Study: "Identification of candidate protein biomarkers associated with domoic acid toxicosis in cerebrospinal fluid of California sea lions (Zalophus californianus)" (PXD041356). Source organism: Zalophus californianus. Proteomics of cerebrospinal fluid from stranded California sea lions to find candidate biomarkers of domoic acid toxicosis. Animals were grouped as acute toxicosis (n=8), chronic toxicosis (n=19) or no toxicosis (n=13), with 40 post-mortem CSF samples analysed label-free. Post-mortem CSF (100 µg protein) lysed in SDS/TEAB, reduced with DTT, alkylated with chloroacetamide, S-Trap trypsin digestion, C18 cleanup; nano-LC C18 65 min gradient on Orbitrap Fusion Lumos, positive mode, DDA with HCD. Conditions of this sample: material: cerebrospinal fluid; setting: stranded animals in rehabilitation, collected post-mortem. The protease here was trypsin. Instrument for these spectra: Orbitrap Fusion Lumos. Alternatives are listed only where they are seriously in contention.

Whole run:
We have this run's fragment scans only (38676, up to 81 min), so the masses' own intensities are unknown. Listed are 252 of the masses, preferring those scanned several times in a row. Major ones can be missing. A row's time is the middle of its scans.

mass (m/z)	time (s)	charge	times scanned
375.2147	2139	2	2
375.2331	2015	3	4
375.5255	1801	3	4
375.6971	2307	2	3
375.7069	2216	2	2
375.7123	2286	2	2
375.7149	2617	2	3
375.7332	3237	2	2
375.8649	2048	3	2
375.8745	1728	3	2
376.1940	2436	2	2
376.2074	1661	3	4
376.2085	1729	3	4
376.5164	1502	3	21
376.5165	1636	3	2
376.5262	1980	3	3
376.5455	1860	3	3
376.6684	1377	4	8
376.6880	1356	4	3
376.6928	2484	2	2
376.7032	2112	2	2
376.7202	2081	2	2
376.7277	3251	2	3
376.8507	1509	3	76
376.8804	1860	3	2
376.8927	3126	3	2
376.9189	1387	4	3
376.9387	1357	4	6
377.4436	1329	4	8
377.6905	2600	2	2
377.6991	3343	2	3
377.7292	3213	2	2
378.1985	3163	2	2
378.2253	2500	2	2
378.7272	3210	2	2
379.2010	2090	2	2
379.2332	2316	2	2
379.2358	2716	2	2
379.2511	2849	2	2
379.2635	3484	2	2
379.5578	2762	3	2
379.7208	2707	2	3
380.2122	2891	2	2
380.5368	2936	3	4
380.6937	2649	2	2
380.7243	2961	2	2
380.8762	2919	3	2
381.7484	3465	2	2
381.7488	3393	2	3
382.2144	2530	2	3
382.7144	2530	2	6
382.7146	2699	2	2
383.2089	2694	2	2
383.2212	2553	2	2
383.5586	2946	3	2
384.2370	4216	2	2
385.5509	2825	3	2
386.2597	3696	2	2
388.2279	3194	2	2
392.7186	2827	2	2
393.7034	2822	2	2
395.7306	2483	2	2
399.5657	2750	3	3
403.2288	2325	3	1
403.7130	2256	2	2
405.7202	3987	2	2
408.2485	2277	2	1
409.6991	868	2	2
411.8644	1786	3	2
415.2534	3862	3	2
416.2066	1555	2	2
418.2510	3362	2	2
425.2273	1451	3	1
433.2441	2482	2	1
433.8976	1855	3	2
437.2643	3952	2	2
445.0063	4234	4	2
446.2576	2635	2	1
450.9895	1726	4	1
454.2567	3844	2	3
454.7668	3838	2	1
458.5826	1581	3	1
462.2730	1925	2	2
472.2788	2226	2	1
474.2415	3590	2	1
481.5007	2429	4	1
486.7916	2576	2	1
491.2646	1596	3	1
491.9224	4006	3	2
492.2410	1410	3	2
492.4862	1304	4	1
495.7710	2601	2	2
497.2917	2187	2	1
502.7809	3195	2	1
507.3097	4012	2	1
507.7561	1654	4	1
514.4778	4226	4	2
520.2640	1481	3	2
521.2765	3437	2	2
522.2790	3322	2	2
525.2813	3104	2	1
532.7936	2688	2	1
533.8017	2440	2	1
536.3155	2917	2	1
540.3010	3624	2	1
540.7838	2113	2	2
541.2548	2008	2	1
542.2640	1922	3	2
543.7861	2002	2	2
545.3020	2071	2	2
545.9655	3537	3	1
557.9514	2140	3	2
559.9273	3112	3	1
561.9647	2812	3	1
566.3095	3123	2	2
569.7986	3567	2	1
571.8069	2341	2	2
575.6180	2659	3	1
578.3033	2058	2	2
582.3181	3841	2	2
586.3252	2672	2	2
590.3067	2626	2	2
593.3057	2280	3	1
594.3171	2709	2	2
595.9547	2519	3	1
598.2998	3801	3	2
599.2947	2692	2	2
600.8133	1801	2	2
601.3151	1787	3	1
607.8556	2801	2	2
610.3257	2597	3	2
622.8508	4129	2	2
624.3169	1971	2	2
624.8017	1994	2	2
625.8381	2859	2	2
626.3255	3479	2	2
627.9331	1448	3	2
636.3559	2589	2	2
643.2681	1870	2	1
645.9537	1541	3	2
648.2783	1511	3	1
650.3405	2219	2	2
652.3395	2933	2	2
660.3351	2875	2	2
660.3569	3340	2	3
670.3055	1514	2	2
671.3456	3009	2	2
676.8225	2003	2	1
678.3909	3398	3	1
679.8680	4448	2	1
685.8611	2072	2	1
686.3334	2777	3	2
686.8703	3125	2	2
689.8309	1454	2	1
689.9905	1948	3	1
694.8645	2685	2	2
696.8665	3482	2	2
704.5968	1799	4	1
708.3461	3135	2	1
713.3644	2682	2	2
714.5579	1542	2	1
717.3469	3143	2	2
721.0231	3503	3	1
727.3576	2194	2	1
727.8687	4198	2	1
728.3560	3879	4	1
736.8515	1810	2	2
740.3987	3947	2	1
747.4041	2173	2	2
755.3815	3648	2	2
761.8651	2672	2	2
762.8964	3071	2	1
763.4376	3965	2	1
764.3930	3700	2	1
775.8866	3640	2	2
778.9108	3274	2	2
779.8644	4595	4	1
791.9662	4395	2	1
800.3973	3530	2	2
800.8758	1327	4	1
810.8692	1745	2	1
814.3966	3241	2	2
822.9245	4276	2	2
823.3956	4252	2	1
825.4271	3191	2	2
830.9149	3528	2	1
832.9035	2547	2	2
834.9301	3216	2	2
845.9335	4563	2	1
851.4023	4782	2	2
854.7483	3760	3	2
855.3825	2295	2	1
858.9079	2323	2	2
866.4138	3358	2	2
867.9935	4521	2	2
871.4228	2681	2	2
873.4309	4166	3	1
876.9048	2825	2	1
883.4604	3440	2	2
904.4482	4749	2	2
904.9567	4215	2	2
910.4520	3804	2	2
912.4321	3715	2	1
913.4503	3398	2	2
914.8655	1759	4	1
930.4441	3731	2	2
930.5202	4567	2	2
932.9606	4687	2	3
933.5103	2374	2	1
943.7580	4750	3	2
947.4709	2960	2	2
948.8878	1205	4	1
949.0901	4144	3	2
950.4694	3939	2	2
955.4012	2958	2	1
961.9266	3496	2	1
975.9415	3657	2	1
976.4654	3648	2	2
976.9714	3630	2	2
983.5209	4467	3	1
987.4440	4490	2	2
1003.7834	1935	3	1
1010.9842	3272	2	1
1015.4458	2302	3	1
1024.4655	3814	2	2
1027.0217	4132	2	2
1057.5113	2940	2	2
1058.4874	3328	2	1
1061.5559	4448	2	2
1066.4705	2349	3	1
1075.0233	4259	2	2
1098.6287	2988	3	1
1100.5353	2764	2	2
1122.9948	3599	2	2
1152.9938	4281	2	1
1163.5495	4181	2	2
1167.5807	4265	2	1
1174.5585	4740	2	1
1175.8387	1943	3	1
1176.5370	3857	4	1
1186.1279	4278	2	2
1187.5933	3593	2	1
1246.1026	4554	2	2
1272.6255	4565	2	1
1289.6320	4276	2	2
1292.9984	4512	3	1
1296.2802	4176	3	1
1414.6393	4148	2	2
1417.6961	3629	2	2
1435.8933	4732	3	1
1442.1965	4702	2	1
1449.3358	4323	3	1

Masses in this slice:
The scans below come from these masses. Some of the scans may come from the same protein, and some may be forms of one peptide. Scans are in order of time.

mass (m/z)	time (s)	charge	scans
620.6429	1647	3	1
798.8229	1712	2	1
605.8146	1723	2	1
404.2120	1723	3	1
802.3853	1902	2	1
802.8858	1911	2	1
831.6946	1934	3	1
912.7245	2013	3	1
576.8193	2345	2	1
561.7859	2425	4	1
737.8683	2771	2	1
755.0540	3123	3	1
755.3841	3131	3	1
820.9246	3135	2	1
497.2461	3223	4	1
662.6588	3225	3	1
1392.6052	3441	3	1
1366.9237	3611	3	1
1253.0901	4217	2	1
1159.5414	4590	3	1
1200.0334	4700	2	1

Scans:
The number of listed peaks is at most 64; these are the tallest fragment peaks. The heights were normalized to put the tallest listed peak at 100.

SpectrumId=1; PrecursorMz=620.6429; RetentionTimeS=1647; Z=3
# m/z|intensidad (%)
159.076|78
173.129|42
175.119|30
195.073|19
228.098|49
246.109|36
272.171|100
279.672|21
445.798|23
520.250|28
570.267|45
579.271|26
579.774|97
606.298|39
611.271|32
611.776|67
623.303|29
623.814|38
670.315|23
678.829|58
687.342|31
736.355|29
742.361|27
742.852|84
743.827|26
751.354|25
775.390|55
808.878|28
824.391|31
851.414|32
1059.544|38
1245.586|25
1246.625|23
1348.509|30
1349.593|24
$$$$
Top candidate: SASLQQGEGNIDQEKQK 90%
Protein: MICOS complex subunit MIC25 isoform X1 (CHCHD6, A0A6J2CAQ7)
Explained peaks: y13-NH3++ 742.852, b2+ 159.076, y12-NH3++ 678.829, y6+ 775.390, b3-H2O+ 228.098, y9+ 1059.544, b3+ 246.109, y15++ 851.414, y12++ 687.342, y11++ 623.303, y13-H2O++ 742.361, y13++ 751.354, y11+ 1245.586

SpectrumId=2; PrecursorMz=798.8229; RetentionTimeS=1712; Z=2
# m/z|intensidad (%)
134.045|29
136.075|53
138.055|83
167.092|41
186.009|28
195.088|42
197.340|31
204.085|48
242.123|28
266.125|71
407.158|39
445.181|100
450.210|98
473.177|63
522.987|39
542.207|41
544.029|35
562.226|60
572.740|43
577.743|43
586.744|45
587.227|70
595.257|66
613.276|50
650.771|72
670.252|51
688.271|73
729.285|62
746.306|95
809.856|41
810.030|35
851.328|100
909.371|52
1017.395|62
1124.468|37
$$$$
Top candidate: YDGHNTYPSHQYD 99%
Protein: Flavin reductase (NADPH) (BLVRB, A0A6J2F408)
Explained peaks: a4+ 445.181, b7+ 851.328, internal PSHQ 450.210, y6+ 746.306, b6+ 688.271, b11++ 650.771, internal HQ 266.125, b5+ 587.227, b4+ 473.177, b9-H2O+ 1017.395, y6-NH3+ 729.285, y4+ 562.226, immonium Y 136.075, y7+ 909.371, b6-H2O+ 670.252, internal PSHQY 613.276, b10++ 586.744, b10-H2O++ 577.743, internal GH 195.088, internal GH-CO 167.092, y3-H2O+ 407.158, y9+ 1124.468, y1+ 134.045

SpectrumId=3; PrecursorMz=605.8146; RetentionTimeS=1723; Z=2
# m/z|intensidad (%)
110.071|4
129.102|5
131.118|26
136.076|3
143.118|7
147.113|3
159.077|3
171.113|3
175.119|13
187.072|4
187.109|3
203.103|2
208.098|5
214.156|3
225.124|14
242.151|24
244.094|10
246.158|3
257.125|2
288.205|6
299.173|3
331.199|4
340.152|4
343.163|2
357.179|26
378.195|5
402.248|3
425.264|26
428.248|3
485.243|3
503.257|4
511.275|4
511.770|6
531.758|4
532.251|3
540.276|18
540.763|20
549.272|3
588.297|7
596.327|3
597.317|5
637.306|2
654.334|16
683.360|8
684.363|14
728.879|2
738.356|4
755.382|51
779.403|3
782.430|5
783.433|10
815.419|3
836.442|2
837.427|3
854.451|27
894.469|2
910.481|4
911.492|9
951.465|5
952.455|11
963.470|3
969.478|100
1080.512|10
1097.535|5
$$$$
Top candidate: LQDVTNDHIR 99%
Protein: Flavin reductase (NADPH) (BLVRB, A0A6J2F408)
Explained peaks: y8+ 969.478, y6+ 755.382, y7+ 854.451, y3+ 425.264, b3+ 357.179, b2+ 242.151, y9-NH3++ 540.763, y5+ 654.334, b2-NH3+ 225.124, y1+ 175.119, y8-NH3+ 952.455, y9-NH3+ 1080.512, internal QD 244.094, y2+ 288.205, y9+ 1097.535, y8-H2O+ 951.465, y6++ 378.195, b3-NH3+ 340.152, immonium H 110.071, y6-NH3+ 738.356, y9++ 549.272, y8++ 485.243, a2+ 214.156, y7-NH3+ 837.427, y7-H2O+ 836.442, y5-NH3+ 637.306, internal QDV 343.163
Likely also present: GLQQVSGHGGLR/2 at m/z 604.83, with b2+ 171.113, b3+ 299.173, y4+ 402.248, y6+ 596.327, y7+ 683.360, y8+ 782.430

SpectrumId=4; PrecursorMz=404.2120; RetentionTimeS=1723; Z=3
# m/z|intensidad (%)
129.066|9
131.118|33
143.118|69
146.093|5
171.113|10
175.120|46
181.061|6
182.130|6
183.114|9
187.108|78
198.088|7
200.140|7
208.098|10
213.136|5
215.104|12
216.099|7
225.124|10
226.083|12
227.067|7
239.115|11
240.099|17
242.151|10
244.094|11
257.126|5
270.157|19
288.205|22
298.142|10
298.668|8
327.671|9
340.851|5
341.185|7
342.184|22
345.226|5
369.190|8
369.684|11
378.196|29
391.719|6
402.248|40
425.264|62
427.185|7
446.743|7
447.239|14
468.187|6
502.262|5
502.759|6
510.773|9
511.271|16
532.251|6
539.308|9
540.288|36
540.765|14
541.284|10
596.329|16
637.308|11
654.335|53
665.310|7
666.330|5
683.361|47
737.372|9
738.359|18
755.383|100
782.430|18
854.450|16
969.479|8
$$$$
Same neutral mass as scan 3, in a different charge state and at about the same time. Recurring here: that scan's y1+, y2+, y3+, y5+, y6+, y6++, y7+ and y8+.
Top candidate: LQDVTNDHIR 99%
Protein: Flavin reductase (NADPH) (BLVRB, A0A6J2F408)
Explained peaks: y6+ 755.383, internal DV-CO 187.108, y3+ 425.264, y5+ 654.335, y1+ 175.120, y4+ 540.288, y6++ 378.196, y2+ 288.205, y6-NH3+ 738.359, y7+ 854.450, y9-NH3++ 540.765, internal DV 215.104, internal QD 244.094, y6-NH3++ 369.684, y5-NH3+ 637.308, b2-NH3+ 225.124, b2+ 242.151, y5++ 327.671, y6-H2O+ 737.372, y8+ 969.479, y6-H2O++ 369.190, internal TN 216.099, internal TN-H2O 198.088, internal TNDH 468.187, y3++ 213.136
Likely also present: GLQQVSGHGGLR/3 at m/z 403.56, with b2+ 171.113, y3+ 345.226, y4+ 402.248, y5+ 539.308, y6+ 596.329, y7+ 683.361, y8+ 782.430

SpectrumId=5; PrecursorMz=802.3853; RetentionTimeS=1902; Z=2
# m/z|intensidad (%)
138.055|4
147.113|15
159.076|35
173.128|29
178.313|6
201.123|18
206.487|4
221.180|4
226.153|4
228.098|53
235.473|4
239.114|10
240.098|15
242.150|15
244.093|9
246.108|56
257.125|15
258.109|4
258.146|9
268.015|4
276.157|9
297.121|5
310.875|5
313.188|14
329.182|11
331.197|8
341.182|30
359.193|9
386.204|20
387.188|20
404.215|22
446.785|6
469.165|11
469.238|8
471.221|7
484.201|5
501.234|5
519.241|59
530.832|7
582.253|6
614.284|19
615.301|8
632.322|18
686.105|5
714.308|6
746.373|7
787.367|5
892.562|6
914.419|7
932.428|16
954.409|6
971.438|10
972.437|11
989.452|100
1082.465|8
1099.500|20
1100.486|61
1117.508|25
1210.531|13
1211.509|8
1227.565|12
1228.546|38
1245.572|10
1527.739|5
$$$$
Against scan 1, the neutral mass is about 256.15 Da lighter. Shared peaks include that scan's b2+ and b3+. Moved by the same mass: that scan's y6+ to 519.241 (y4+ here), y11+ to 989.452 (y9+ here).
Top candidate: SASLQQGEGNIDQEK 99%
Protein: MICOS complex subunit MIC25 isoform X1 (CHCHD6, A0A6J2CAQ7)
Explained peaks: y9+ 989.452, y10-NH3+ 1100.486, y4+ 519.241, b3+ 246.108, b3-H2O+ 228.098, y11-NH3+ 1228.546, b2+ 159.076, b4-H2O+ 341.182, internal SL-CO 173.128, y10+ 1117.508, y3+ 404.215, y10-H2O+ 1099.500, y3-NH3+ 387.188, y3-H2O+ 386.204, y11-H2O++ 614.284, y5+ 632.322, internal SL 201.123, y8+ 932.428, internal QQ 257.125, internal QE-H2O 240.098, internal LQ 242.150, y1+ 147.113, y11-H2O+ 1227.565, b10+ 972.437, internal SLQ 329.182, y11+ 1245.572, y9-H2O+ 971.438, y2-H2O+ 258.146, internal DQ 244.093, b4+ 359.193, y2+ 276.157, a4+ 331.197, b6+ 615.301, b5-H2O+ 469.238, y6+ 746.373, internal NIDQ 471.221, y8-H2O+ 914.419, y4-H2O+ 501.234, internal QE 258.109

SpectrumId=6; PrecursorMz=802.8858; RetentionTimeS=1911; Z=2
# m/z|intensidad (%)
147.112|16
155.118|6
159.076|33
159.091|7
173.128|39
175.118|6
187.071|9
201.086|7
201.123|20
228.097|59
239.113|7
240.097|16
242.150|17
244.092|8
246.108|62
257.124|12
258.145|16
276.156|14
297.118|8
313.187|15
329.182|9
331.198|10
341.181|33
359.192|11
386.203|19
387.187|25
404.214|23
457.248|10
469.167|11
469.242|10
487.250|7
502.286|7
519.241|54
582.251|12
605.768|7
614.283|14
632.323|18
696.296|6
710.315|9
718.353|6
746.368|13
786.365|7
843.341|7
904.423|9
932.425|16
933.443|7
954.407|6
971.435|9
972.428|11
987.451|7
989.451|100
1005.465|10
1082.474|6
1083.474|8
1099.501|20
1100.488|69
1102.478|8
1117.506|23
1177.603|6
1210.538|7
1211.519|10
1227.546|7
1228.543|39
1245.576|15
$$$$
Top candidate: SASLQQGEGNIDQEK with an M+1 precursor 99%
Protein: MICOS complex subunit MIC25 isoform X1 (CHCHD6, A0A6J2CAQ7)
Explained peaks: y9+ 989.451, y10-NH3+ 1100.488, b3+ 246.108, b3-H2O+ 228.097, y4+ 519.241, y11-NH3+ 1228.543, internal SL-CO 173.128, b2+ 159.076, b4-H2O+ 341.181, y3-NH3+ 387.187, y3+ 404.214, y10+ 1117.506, y10-H2O+ 1099.501, internal SL 201.123, y3-H2O+ 386.203, y5+ 632.323, internal LQ 242.150, y8+ 932.425, y1+ 147.112, y2-H2O+ 258.145, y11+ 1245.576, y11-H2O++ 614.283, y2+ 276.156, y6+ 746.368, internal QQ 257.124, b4+ 359.192, b10+ 972.428, a4+ 331.198, b5-H2O+ 469.242, internal SLQ 329.182, y9-H2O+ 971.435, internal GE 187.071, internal DQ 244.092, y11-H2O+ 1227.546, y7-NH3+ 786.365, b5+ 487.250

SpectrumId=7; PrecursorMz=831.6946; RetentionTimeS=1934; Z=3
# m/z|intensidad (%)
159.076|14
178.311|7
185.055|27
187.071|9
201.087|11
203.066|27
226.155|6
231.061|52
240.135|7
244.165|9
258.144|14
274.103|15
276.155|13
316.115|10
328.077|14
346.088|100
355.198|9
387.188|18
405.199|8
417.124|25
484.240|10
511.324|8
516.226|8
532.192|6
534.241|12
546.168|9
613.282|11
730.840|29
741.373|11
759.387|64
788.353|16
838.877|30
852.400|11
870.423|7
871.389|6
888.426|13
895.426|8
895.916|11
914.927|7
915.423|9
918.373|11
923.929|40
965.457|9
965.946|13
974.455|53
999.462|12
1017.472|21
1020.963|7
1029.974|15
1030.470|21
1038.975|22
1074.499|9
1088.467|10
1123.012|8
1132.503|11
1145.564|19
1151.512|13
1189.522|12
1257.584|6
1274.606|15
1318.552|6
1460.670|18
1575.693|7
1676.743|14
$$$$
Top candidate: DDDAETGLTDGEEKEEPKEEEK 99%
Protein: Synaptotagmin (SYT1, A0A6J2D3G8)
Explained peaks: b3+ 346.088, y6+ 759.387, y17++ 974.455, b2+ 231.061, y16++ 923.929, y14++ 838.877, y12++ 730.840, a2+ 203.066, b4+ 417.124, y18++ 1038.975, y8+ 1017.472, y18-NH3++ 1030.470, y9+ 1145.564, y12+ 1460.670, y3-H2O+ 387.188, y13++ 788.353, y10+ 1274.606, y18-H2O++ 1029.974, internal TDG 274.103, y2-H2O+ 258.144, b3-H2O+ 328.077, y14+ 1676.743, internal TG 159.076, y7+ 888.426, y2+ 276.155, y17-NH3++ 965.946, y21++ 1189.522, y4+ 534.241, y8-H2O+ 999.462, b9+ 918.373, y6-H2O+ 741.373, internal AE 201.087, internal PKEEE 613.282, internal DAE 316.115, internal KEEP 484.240, b5+ 546.168, internal DA 187.071, y19++ 1074.499, y16-NH3++ 915.423, internal EPK 355.198, y17-H2O++ 965.457, y15++ 895.426, y4-H2O+ 516.226, y3+ 405.199, y20-H2O++ 1123.012, y13+ 1575.693, y7-H2O+ 870.423, y16-H2O++ 914.927, internal PK 226.155, y10-NH3+ 1257.584

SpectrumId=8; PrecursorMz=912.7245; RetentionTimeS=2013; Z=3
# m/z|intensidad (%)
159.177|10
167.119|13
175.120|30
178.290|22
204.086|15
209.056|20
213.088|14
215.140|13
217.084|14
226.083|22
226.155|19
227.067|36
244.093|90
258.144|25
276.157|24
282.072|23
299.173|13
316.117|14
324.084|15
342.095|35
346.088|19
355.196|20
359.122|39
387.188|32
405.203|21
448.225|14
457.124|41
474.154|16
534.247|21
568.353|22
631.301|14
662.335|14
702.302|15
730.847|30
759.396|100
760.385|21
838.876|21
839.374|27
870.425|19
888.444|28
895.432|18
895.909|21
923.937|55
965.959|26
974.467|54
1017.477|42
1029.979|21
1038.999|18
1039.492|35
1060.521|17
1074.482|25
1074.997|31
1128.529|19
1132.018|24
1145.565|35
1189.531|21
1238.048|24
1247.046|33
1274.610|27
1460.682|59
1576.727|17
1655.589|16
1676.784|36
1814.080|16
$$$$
Relative to scan 7, this peptide measures about 243.09 Da heavier. Recurring here: scan 7's y12+, y12++, y14++, y15++, y16++, y17++, y19++ and y21++. Moved by the same mass: that scan's b2+ to 474.154 (b4+ here).
Top candidate: DQDDDAETGLTDGEEKEEPKEEEK 99%
Protein: a variant or close relative of Synaptotagmin (SYT1, A0A6J2D3G8)
Explained peaks: y6+ 759.396, b2+ 244.093, y12+ 1460.682, y16++ 923.937, y17++ 974.467, y8+ 1017.477, b4-NH3+ 457.124, b3+ 359.122, y14+ 1676.784, b2-NH3+ 227.067, y18++ isotope 1039.492, y9+ 1145.565, b3-NH3+ 342.095, y22++ 1247.046, y3-H2O+ 387.188, y12++ 730.847, y7+ 888.444, y14++ isotope 839.374, y10+ 1274.610, y17-NH3++ 965.959, y19++ 1074.482, y2-H2O+ 258.144, y20++ 1132.018, y22-H2O++ 1238.048, y2+ 276.157, b2-H2O+ 226.083, y18-H2O++ 1029.979, y21++ 1189.531, y4+ 534.247, y3+ 405.203, y14++ 838.876, y9-NH3+ 1128.529, y7-H2O+ 870.425, internal PK 226.155, y15++ 895.432, y18++ 1038.999, b4+ 474.154, internal TD 217.084, y5+ 662.335, internal DAE 316.117, internal LT 215.140

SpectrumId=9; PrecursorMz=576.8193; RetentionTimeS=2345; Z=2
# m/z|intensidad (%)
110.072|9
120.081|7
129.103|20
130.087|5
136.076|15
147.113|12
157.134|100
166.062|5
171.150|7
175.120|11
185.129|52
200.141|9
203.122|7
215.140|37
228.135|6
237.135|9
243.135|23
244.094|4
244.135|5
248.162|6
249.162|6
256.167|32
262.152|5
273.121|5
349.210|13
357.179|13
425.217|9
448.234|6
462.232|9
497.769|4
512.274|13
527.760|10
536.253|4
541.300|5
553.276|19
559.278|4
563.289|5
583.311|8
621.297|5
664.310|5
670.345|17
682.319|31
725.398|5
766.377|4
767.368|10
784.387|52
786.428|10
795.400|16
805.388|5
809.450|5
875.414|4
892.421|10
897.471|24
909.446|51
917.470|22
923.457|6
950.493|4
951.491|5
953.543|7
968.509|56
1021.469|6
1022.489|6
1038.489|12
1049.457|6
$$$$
Top candidate: AIAINSAYTTK 99%
Protein: Calcium-transporting ATPase (ATP2B2, A0A6J2C7R5)
Explained peaks: a2+ 157.134, y9+ 968.509, b2+ 185.129, y7+ 784.387, b3+ 256.167, y8+ 897.471, y1-H2O+ 129.103, y6+ 670.345, immonium Y 136.076, y4+ 512.274, y3+ 349.210, y1+ 147.113, y7-NH3+ 767.368, internal IN-CO 200.141, y5+ 583.311, y2+ 248.162, internal IN 228.135, y1-NH3+ 130.087, internal NSA 273.121, y9-NH3+ 951.491, y10++ 541.300, y9-H2O+ 950.493, y7-H2O+ 766.377

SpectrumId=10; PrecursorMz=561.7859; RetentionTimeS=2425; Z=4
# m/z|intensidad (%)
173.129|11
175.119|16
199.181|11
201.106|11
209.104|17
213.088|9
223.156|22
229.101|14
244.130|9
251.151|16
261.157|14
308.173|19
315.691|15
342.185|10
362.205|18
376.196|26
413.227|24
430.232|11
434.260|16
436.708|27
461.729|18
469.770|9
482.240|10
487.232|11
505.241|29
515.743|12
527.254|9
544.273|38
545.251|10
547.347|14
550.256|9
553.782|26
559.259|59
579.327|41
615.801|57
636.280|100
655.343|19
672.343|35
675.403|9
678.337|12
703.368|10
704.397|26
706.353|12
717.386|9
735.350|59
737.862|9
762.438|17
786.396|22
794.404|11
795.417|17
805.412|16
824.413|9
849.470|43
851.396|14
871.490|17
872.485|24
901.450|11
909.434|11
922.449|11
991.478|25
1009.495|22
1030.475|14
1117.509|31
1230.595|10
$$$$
Top candidate: KSVDKDPMLLSGTHVMEGSGR 99%
Protein: Calcium-transporting ATPase (ATP2B2, A0A6J2C7R5)
Explained peaks: y6+ 636.280, y11++ 559.259, y7+ 735.350, y12++ 615.801, y13++ 672.343, y11+ 1117.509, y5+ 505.241, y8++ 436.708, y4+ 376.196, y15++ 786.396, b6-H2O+ 655.343, y1+ 175.119, internal PM 229.101, y10+ 1030.475, y10++ 515.743, b4+ 430.232, internal PM-CO 201.106, b8+ 901.450, y9++ 487.232, y12+ 1230.595, internal PML 342.185, y11-H2O++ 550.256, y14++ 737.862, internal DK 244.130, internal DP 213.088
Likely also present: AHVIGTPC(cam)SSQISSLK/3 at m/z 562.29, with b2+ 209.104, b3+ 308.173, y4+ 434.260, y5+ 547.347, b6+ 579.327, y6+ 675.403, y7+ 762.438, y8+ 849.470

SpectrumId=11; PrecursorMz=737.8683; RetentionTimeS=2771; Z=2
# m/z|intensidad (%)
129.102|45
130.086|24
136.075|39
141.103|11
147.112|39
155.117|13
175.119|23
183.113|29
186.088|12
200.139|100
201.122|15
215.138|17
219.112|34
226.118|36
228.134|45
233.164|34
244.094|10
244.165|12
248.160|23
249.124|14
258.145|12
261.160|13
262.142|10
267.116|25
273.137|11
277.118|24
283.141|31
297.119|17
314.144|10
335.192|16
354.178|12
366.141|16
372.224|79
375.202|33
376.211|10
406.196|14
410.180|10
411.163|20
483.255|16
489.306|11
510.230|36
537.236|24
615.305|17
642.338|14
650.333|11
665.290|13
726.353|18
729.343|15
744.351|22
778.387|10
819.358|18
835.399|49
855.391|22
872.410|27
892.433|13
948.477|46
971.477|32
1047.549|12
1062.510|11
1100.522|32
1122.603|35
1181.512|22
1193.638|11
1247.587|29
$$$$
Top candidate: NLFEVQENEPQK 99%
Protein: Voltage-dependent calcium channel subunit alpha-2/delta-2 isoform X3 (CACNA2D2, A0A6J2C691)
Explained peaks: a2+ 200.139, y3+ 372.224, b2+ 228.134, y1-H2O+ 129.102, y1+ 147.112, b3+ 375.202, y8+ 971.477, y9+ 1100.522, y10+ 1247.587, y7+ 872.410, y1-NH3+ 130.086, y7-NH3+ 855.391, y6+ 744.351, y5+ 615.305, y4-H2O+ 483.255, prec-NH3++ 729.343, y2-NH3+ 258.145

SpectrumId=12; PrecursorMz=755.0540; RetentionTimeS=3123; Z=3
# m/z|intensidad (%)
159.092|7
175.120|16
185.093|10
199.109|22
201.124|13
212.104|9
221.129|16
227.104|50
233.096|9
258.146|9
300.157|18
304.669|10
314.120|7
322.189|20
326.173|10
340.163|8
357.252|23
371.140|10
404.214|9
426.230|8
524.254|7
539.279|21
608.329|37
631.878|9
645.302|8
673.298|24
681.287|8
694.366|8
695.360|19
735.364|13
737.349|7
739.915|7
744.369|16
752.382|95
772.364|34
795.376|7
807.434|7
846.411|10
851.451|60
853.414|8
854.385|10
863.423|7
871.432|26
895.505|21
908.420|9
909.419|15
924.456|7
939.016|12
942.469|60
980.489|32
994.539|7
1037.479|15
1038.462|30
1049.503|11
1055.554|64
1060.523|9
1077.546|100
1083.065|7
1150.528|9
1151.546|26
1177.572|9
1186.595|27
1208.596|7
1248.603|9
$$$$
Top candidate: TFTGEHVVALMPEVGSPQHAR 99%
Protein: Ganglioside-induced differentiation-associated protein 1-like 1 isoform X1 (GDAP1L1, A0A6J2FDB5)
Explained peaks: y10+ 1077.546, y7+ 752.382, b10+ 1055.554, y8+ 851.451, b9+ 942.469, internal PE 227.104, y5+ 608.329, b7+ 772.364, y9+ 980.489, b11+ 1186.595, b8+ 871.432, b6+ 673.298, internal PE-CO 199.109, y10++ 539.279, y6+ 695.360, y1+ 175.120, a2+ 221.129, a7+ 744.369, y7-NH3+ 735.364, internal PEV 326.173, y5++ 304.669, internal SP 185.093, y10-NH3+ 1060.523, a6+ 645.302, b8-H2O+ 853.414, y8++ 426.230, b9-H2O+ 924.456, y11+ 1208.596

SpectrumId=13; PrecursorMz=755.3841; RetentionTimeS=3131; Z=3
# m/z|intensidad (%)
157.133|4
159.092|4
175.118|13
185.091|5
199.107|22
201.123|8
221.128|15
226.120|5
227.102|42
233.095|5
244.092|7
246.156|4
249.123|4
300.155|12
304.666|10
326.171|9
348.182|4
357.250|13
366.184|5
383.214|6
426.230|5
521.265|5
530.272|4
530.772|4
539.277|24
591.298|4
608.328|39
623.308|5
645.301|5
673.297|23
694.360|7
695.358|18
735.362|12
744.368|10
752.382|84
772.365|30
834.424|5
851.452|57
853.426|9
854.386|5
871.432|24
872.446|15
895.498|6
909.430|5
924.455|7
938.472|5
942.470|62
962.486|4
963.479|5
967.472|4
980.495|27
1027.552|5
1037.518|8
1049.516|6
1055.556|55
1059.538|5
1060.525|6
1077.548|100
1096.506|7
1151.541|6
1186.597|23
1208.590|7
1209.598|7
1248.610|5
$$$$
Top candidate: TFTGEHVVALMPEVGSPQHAR with an M+1 precursor 99%
Protein: Ganglioside-induced differentiation-associated protein 1-like 1 isoform X1 (GDAP1L1, A0A6J2FDB5)
Explained peaks: y10+ 1077.548, y7+ 752.382, b9+ 942.470, y8+ 851.452, b10+ 1055.556, internal PE 227.102, y5+ 608.328, b7+ 772.365, y9+ 980.495, b8+ 871.432, y10++ 539.277, b6+ 673.297, b11+ 1186.597, internal PE-CO 199.107, y6+ 695.358, a2+ 221.128, y1+ 175.118, y7-NH3+ 735.362, a7+ 744.368, y5++ 304.666, internal PEV 326.171, b8-H2O+ 853.426, y11+ isotope 1209.598, y11+ 1208.590, b9-H2O+ 924.455, y10-NH3+ 1060.525, y3+ 383.214, a6+ 645.301, y8++ 426.230, y8-NH3+ 834.424, internal PQ 226.120, y10-H2O+ 1059.538, internal SP 185.091, y10-H2O++ isotope 530.772, y9-H2O+ 962.486, y5-NH3+ 591.298, b2+ 249.123, y2+ 246.156, y6++ 348.182, y10-H2O++ 530.272

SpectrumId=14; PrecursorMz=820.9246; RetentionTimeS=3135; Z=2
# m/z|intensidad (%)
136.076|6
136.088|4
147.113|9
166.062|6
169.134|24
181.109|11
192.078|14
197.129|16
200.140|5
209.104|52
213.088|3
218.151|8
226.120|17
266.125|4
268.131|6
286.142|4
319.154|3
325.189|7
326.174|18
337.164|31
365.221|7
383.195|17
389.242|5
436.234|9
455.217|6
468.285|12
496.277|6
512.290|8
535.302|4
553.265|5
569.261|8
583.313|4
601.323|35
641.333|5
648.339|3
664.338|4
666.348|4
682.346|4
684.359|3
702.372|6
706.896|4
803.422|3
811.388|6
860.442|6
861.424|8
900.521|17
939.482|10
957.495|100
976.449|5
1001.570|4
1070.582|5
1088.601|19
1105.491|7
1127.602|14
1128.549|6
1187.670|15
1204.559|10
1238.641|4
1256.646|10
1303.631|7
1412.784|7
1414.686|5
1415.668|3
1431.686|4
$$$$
Top candidate: TSPVEGLPGTTPDLEK 99%
Protein: Calcium-transporting ATPase (ATP2B2, A0A6J2C7R5)
Explained peaks: y9+ 957.495, y5+ 601.323, internal PVE 326.174, internal PVEG 383.195, y11+ 1127.602, y12+ 1256.646, b10+ 939.482, y1+ 147.113, internal PGTTPD 569.261, internal GLPG 325.189, internal PVEGL 496.277, y6+ 702.372, b3-H2O+ 268.131, internal PDLE 455.217, y8+ 860.442, y3+ 389.242, y10+ 1070.582, b6-H2O+ 553.265, y5-H2O+ 583.313, y12-H2O+ 1238.641, b3+ 286.142, b7-H2O+ 666.348, b7+ 684.359, y7+ 803.422
Likely also present: AHQVVEDGYEFFAK/2 at m/z 820.40, with b2+ 209.104, y2+ 218.151, b3+ 337.164, y3+ 365.221, b4+ 436.234, y4+ 512.290, b5+ 535.302, y5+ 641.333, y7+ 861.424, y8+ 976.449, y9+ 1105.491, y10+ 1204.559, y11+ 1303.631, y12+ 1431.686

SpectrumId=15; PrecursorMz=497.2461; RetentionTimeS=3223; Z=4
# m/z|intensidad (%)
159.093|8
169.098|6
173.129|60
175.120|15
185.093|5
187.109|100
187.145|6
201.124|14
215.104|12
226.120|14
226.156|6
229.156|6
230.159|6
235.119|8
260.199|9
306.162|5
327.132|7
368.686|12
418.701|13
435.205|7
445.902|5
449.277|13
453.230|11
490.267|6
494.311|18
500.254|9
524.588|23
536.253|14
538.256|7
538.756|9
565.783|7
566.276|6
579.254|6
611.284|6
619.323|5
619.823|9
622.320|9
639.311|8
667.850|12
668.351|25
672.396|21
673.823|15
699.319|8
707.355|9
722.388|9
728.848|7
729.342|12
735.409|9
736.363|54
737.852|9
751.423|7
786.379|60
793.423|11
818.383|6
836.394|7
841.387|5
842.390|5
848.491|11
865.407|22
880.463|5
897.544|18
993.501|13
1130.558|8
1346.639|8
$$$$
Top candidate: DVSLPQSEHKEPWFMR 99%
Protein: Ganglioside-induced differentiation-associated protein 1-like 1 isoform X1 (GDAP1L1, A0A6J2FDB5)
Explained peaks: a2+ 187.109, y12++ 786.379, internal SL-CO 173.129, y5+ 736.363, y12+++ 524.588, y6+ 865.407, y1+ 175.120, y10++ 673.823, internal PQ 226.120, internal SL 201.124, y7+ 993.501, y5++ 368.686, b2+ 215.104, y11-NH3++ 729.342, y3+ 453.230, y11++ 737.852, internal PQSEHK 707.355, b6-H2O+ 622.320, y10+ 1346.639, y4+ 639.311, immonium W 159.093, y8+ 1130.558, y8++ 565.783, y11-H2O++ 728.848, internal PQSEH 579.254, y2+ 306.162
Likely also present: DIVHSGLAYTMER/3 at m/z 497.92, with y3+ 435.205, y4+ 536.253, y5+ 699.319, b7+ 722.388, b8+ 793.423

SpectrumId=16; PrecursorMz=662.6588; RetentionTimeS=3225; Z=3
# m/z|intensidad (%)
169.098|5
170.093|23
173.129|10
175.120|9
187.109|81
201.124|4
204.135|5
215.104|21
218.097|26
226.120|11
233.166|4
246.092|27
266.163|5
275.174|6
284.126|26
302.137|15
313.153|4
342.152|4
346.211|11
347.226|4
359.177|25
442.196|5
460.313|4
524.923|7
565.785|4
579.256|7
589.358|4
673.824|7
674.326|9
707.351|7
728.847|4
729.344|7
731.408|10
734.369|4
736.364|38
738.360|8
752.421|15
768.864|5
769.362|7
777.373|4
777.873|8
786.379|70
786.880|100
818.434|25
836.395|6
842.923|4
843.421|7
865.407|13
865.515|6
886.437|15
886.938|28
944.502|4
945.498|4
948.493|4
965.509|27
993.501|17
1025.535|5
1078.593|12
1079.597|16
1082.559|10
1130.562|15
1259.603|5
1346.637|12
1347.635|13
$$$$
The same neutral mass as scan 15, in a different charge state and at about the same time. Recurring here: that scan's y5+, y6+, y7+, y8+, y8++, y10+, y10++ and y12++.
Top candidate: DVSLPQSEHKEPWFMR 99%
Protein: Ganglioside-induced differentiation-associated protein 1-like 1 isoform X1 (GDAP1L1, A0A6J2FDB5)
Explained peaks: y12++ isotope 786.880, a2+ 187.109, y12++ 786.379, y5+ 736.364, y14++ isotope 886.938, b3-H2O+ 284.126, b2+ 215.104, y7+ 993.501, b3+ 302.137, y8+ 1130.562, y14++ 886.437, y6+ 865.407, y10+ isotope 1347.635, y10+ 1346.637, internal PQ 226.120, internal SL-CO 173.129, y1+ 175.120, y10++ isotope 674.326, y12-NH3++ 777.873, internal PQSEHK 707.351, y11-NH3++ 729.344, y10++ 673.824, y13++ isotope 843.421, internal PQSEH 579.256, y9+ 1259.603, internal PQSE 442.196, internal HK 266.163, y8++ 565.785, y13++ 842.923, internal PQS 313.153, internal SL 201.124, y12-H2O++ 777.373, y11-H2O++ 728.847
Likely also present: NMLFSGTNIAAGK/2 at m/z 662.34, with y2+ 204.135, b2+ 246.092, y3+ 275.174, y4+ 346.211, b3+ 359.177, y8+ 731.408, y10+ 965.509, y11+ 1078.593

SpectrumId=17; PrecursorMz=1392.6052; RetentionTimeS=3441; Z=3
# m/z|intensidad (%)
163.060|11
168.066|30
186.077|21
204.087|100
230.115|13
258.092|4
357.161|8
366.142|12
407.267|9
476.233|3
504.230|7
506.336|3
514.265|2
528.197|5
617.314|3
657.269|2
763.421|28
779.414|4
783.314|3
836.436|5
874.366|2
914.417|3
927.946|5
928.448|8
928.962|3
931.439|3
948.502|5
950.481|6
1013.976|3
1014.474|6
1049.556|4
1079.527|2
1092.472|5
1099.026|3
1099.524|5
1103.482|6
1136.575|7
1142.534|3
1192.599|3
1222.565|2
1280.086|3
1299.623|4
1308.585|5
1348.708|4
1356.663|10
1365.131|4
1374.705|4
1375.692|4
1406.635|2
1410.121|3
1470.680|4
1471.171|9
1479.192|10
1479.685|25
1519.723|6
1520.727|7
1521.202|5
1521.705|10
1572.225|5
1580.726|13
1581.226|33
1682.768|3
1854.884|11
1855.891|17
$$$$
Top candidate: TQLGN(HexNAc2Hex5)C(cam)SGIGDPTHYGYSTGQPC(cam)VFIK with an M+2 precursor 90%
Protein: Sodium/potassium-transporting ATPase subunit beta (ATP1B2, A0A6J2B285)
Explained peaks: ox HexNAc 204.087, Y1++ isotope 1581.226, ox HexNAc-2H2O 168.066, y6+ 763.421, Y0++ isotope 1479.685, ox HexNAc-H2O 186.077, y16+ isotope 1855.891, Y1++ 1580.726, b2+ 230.115, ox HexHexNAc 366.142, y16+ 1854.884, Y0++ 1479.192, y12+ 1356.663, y3+ 407.267, internal PC(cam)V 357.161, y16++ isotope 928.448, y13+ isotope 1520.727, internal PC(cam)VF 504.230, y10+ 1136.575, b11+ 1103.482, y18++ isotope 1014.474, y13+ 1519.723, y16++ 927.946, y20++ isotope 1099.524, ox Hex2HexNAc 528.197, y8+ 948.502, y11+ 1299.623, internal PC(cam) 258.092, y9+ 1049.556, y4+ 506.336, y18++ 1013.976, y21++ 1142.534, b9-NH3+ 914.417, y20++ 1099.026, internal PC(cam)VFI 617.314, b9+ 931.439, y22++ 1222.565, b5+ 514.265, b6-NH3+ 657.269

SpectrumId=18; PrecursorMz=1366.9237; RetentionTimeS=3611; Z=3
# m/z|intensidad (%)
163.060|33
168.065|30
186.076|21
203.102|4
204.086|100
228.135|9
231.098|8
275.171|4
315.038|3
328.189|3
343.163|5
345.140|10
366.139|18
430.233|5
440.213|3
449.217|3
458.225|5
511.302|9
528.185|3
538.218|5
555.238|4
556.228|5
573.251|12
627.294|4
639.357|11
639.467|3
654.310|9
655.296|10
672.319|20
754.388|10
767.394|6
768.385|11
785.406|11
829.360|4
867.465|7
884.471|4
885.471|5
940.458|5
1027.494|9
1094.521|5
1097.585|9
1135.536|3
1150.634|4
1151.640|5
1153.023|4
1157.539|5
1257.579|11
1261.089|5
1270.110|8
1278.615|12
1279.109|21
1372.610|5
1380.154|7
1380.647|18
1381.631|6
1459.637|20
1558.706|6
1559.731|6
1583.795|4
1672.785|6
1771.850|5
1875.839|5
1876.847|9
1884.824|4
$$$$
Top candidate: TENLDVIVN(HexNAc2Hex7)VSDTESWDQHVQK with an M+2 precursor 90%
Protein: Sodium/potassium-transporting ATPase subunit beta (ATP1B2, A0A6J2B285)
Explained peaks: ox HexNAc 204.086, ox HexNAc-2H2O 168.065, ox HexNAc-H2O 186.076, Y0++ isotope 1279.109, b6+ 672.319, y12+ 1459.637, Y1++ isotope 1380.647, ox HexHexNAc 366.139, b5+ 573.251, Y0++ 1278.615, b7-NH3+ 768.385, y5+ 639.357, b7+ 785.406, y10+ 1257.579, b6-NH3+ 655.296, y6+ 754.388, b3+ 345.140, y4+ 511.302, b6-H2O+ 654.310, b10+ 1097.585, y8+ 1027.494, internal NL 228.135, b2+ 231.098, Y1++ 1380.154, y13+ 1558.706, b7-H2O+ 767.394, y11+ 1372.610, b4+ 458.225, b8+ isotope 885.471, y7+ 940.458, b5-NH3+ 556.228, internal NLD 343.163, b5-H2O+ 555.238, b8+ 884.471, y2+ 275.171, a2+ 203.102, b4-H2O+ 440.213, ox Hex2HexNAc 528.185

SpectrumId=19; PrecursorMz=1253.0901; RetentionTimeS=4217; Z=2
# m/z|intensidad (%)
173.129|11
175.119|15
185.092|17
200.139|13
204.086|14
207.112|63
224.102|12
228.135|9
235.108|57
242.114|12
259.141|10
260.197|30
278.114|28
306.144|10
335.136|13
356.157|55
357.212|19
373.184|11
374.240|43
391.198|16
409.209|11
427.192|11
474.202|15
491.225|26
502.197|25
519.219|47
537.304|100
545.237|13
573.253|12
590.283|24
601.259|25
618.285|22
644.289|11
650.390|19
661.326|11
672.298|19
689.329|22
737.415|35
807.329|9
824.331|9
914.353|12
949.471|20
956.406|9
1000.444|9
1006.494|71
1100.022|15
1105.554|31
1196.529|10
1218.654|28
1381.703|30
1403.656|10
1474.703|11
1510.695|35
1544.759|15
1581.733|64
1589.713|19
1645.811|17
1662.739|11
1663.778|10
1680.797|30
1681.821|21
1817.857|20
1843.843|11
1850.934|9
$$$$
Top candidate: VTGDEWGDTYYLVGPYTEQGVR 90%
Protein: Glycogen [starch] synthase (GYS1, A0A6J2EXL8)
Explained peaks: y9+ 1006.494, y10+ 1105.554, y12+ 1381.703, y11+ 1218.654, y8+ 949.471, y16+ 1817.857, y14+ 1645.811, y1+ 175.119, y13+ 1544.759, a2+ 173.129

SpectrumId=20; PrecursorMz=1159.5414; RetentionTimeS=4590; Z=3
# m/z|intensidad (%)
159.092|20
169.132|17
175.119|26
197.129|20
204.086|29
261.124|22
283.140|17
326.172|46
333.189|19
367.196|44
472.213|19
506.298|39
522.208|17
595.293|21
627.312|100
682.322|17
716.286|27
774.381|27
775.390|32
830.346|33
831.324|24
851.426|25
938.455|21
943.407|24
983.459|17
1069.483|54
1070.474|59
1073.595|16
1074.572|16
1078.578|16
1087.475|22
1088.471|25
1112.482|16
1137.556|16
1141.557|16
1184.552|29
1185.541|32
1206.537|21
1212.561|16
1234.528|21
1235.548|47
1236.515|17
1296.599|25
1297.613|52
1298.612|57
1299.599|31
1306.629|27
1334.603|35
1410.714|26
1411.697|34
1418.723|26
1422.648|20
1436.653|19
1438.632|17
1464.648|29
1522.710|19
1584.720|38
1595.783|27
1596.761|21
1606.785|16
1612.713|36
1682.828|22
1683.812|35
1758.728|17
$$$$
Top candidate: RDEDAENLGSFVMFPANGNIDLMYFPYYGK with an M+3 precursor 80% / RDEDAENLGSFVMFPAN(deam)GNIDLMYFPYYGK with an M+2 precursor 5%
Protein: Sodium/potassium-transporting ATPase subunit beta (ATP1B2, A0A6J2B285)
Explained peaks, assuming the first: y5+ 627.312, y10+ 2nd isotope 1298.612, y10+ isotope 1297.613, y3+ 367.196, y6+ isotope 775.390, y20-NH3++ 1185.541, b13+ 1464.648, b6+ 716.286, y6+ 774.381, b10+ isotope 1088.471, y10+ 1296.599, b8+ 943.407, b10+ 1087.475, b11+ 1234.528, a11+ 1206.537, a13+ 1436.653, b8++ 472.213, internal PAN 283.140

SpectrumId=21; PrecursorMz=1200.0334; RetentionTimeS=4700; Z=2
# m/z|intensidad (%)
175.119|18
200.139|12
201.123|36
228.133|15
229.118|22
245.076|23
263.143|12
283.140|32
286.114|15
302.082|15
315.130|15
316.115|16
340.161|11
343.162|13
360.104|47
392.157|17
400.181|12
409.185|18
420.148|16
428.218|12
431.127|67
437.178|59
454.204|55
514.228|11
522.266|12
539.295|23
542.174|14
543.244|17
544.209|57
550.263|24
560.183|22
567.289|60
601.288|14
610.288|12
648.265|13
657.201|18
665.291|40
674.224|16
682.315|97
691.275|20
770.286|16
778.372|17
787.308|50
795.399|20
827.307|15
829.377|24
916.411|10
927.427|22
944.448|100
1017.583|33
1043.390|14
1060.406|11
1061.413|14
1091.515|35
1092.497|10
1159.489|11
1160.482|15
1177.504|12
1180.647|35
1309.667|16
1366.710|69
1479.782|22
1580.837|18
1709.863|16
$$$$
Top candidate: DEDAENLGSFVMFPANGNIDLM 90%
Protein: Sodium/potassium-transporting ATPase subunit beta (ATP1B2, A0A6J2B285)
Explained peaks: y9+ 944.448, internal PANGNI 567.289, internal PANGN 454.204, b7+ 787.308, b3+ 360.104, y10+ 1091.515, internal PAN 283.140, y8-H2O+ 829.377, b2+ 245.076, b5+ 560.183, y9-NH3+ 927.427, b6-NH3+ 657.201, b6+ 674.224, b7-NH3+ 770.286, internal EDA 316.115, b8-NH3+ 827.307, internal NGN 286.114, b11-NH3+ 1160.482, internal AEN 315.130, b5-H2O+ 542.174, b10-NH3+ 1061.413, internal NID 343.162, y2+ 263.143, b11+ 1177.504, internal GNID 400.181, b11-H2O+ 1159.489, internal PANG 340.161

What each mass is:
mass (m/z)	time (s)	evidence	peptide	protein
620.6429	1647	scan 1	SASLQQGEGNIDQEKQK	CHCHD6
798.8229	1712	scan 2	YDGHNTYPSHQYD	BLVRB
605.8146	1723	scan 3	LQDVTNDHIR	BLVRB
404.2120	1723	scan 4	LQDVTNDHIR	BLVRB
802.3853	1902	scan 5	SASLQQGEGNIDQEK	CHCHD6
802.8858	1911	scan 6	SASLQQGEGNIDQEK with an M+1 precursor	CHCHD6
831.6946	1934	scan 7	DDDAETGLTDGEEKEEPKEEEK	SYT1
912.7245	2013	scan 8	DQDDDAETGLTDGEEKEEPKEEEK	a variant or close relative of SYT1
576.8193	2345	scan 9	AIAINSAYTTK	ATP2B2
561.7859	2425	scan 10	KSVDKDPMLLSGTHVMEGSGR	ATP2B2
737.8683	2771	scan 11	NLFEVQENEPQK	CACNA2D2
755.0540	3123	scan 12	TFTGEHVVALMPEVGSPQHAR	GDAP1L1
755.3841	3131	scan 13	TFTGEHVVALMPEVGSPQHAR with an M+1 precursor	GDAP1L1
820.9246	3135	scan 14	TSPVEGLPGTTPDLEK	ATP2B2
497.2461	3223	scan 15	DVSLPQSEHKEPWFMR	GDAP1L1
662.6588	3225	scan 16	DVSLPQSEHKEPWFMR	GDAP1L1
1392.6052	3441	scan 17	TQLGN(HexNAc2Hex5)C(cam)SGIGDPTHYGYSTGQPC(cam)VFIK with an M+2 precursor	ATP1B2
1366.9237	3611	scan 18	TENLDVIVN(HexNAc2Hex7)VSDTESWDQHVQK with an M+2 precursor	ATP1B2
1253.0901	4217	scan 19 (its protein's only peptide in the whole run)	VTGDEWGDTYYLVGPYTEQGVR	GYS1 (rests on one peptide)
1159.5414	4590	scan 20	RDEDAENLGSFVMFPANGNIDLMYFPYYGK with an M+3 precursor (uncertain)	ATP1B2
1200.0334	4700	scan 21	DEDAENLGSFVMFPANGNIDLM	ATP1B2

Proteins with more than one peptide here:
- Scans 1, 5 and 6: 2 peptides of MICOS complex subunit MIC25 isoform X1 (CHCHD6, A0A6J2CAQ7). These scans cover residues 122-138 of its 240 residues.
- Scans 2, 3 and 4: 2 peptides of Flavin reductase (NADPH) (BLVRB, A0A6J2F408). These scans cover residues 125-134 and 194-206 of its 206 residues.
- Scans 7 and 8: 2 peptides of Synaptotagmin (SYT1, A0A6J2D3G8) or of its close relatives.
- Scans 9, 10 and 14: 3 peptides of Calcium-transporting ATPase (ATP2B2, A0A6J2C7R5). These scans cover residues 62-77, 250-270 and 541-551 of its 1272 residues.
- Scans 12, 13, 15 and 16: 2 peptides of Ganglioside-induced differentiation-associated protein 1-like 1 isoform X1 (GDAP1L1, A0A6J2FDB5). These scans cover residues 76-91 and 121-141 of its 367 residues.
- Scans 17, 18, 20 and 21: 4 peptides of Sodium/potassium-transporting ATPase subunit beta (ATP1B2, A0A6J2B285). These scans cover residues 88-109, 155-181 and 204-233 of its 290 residues.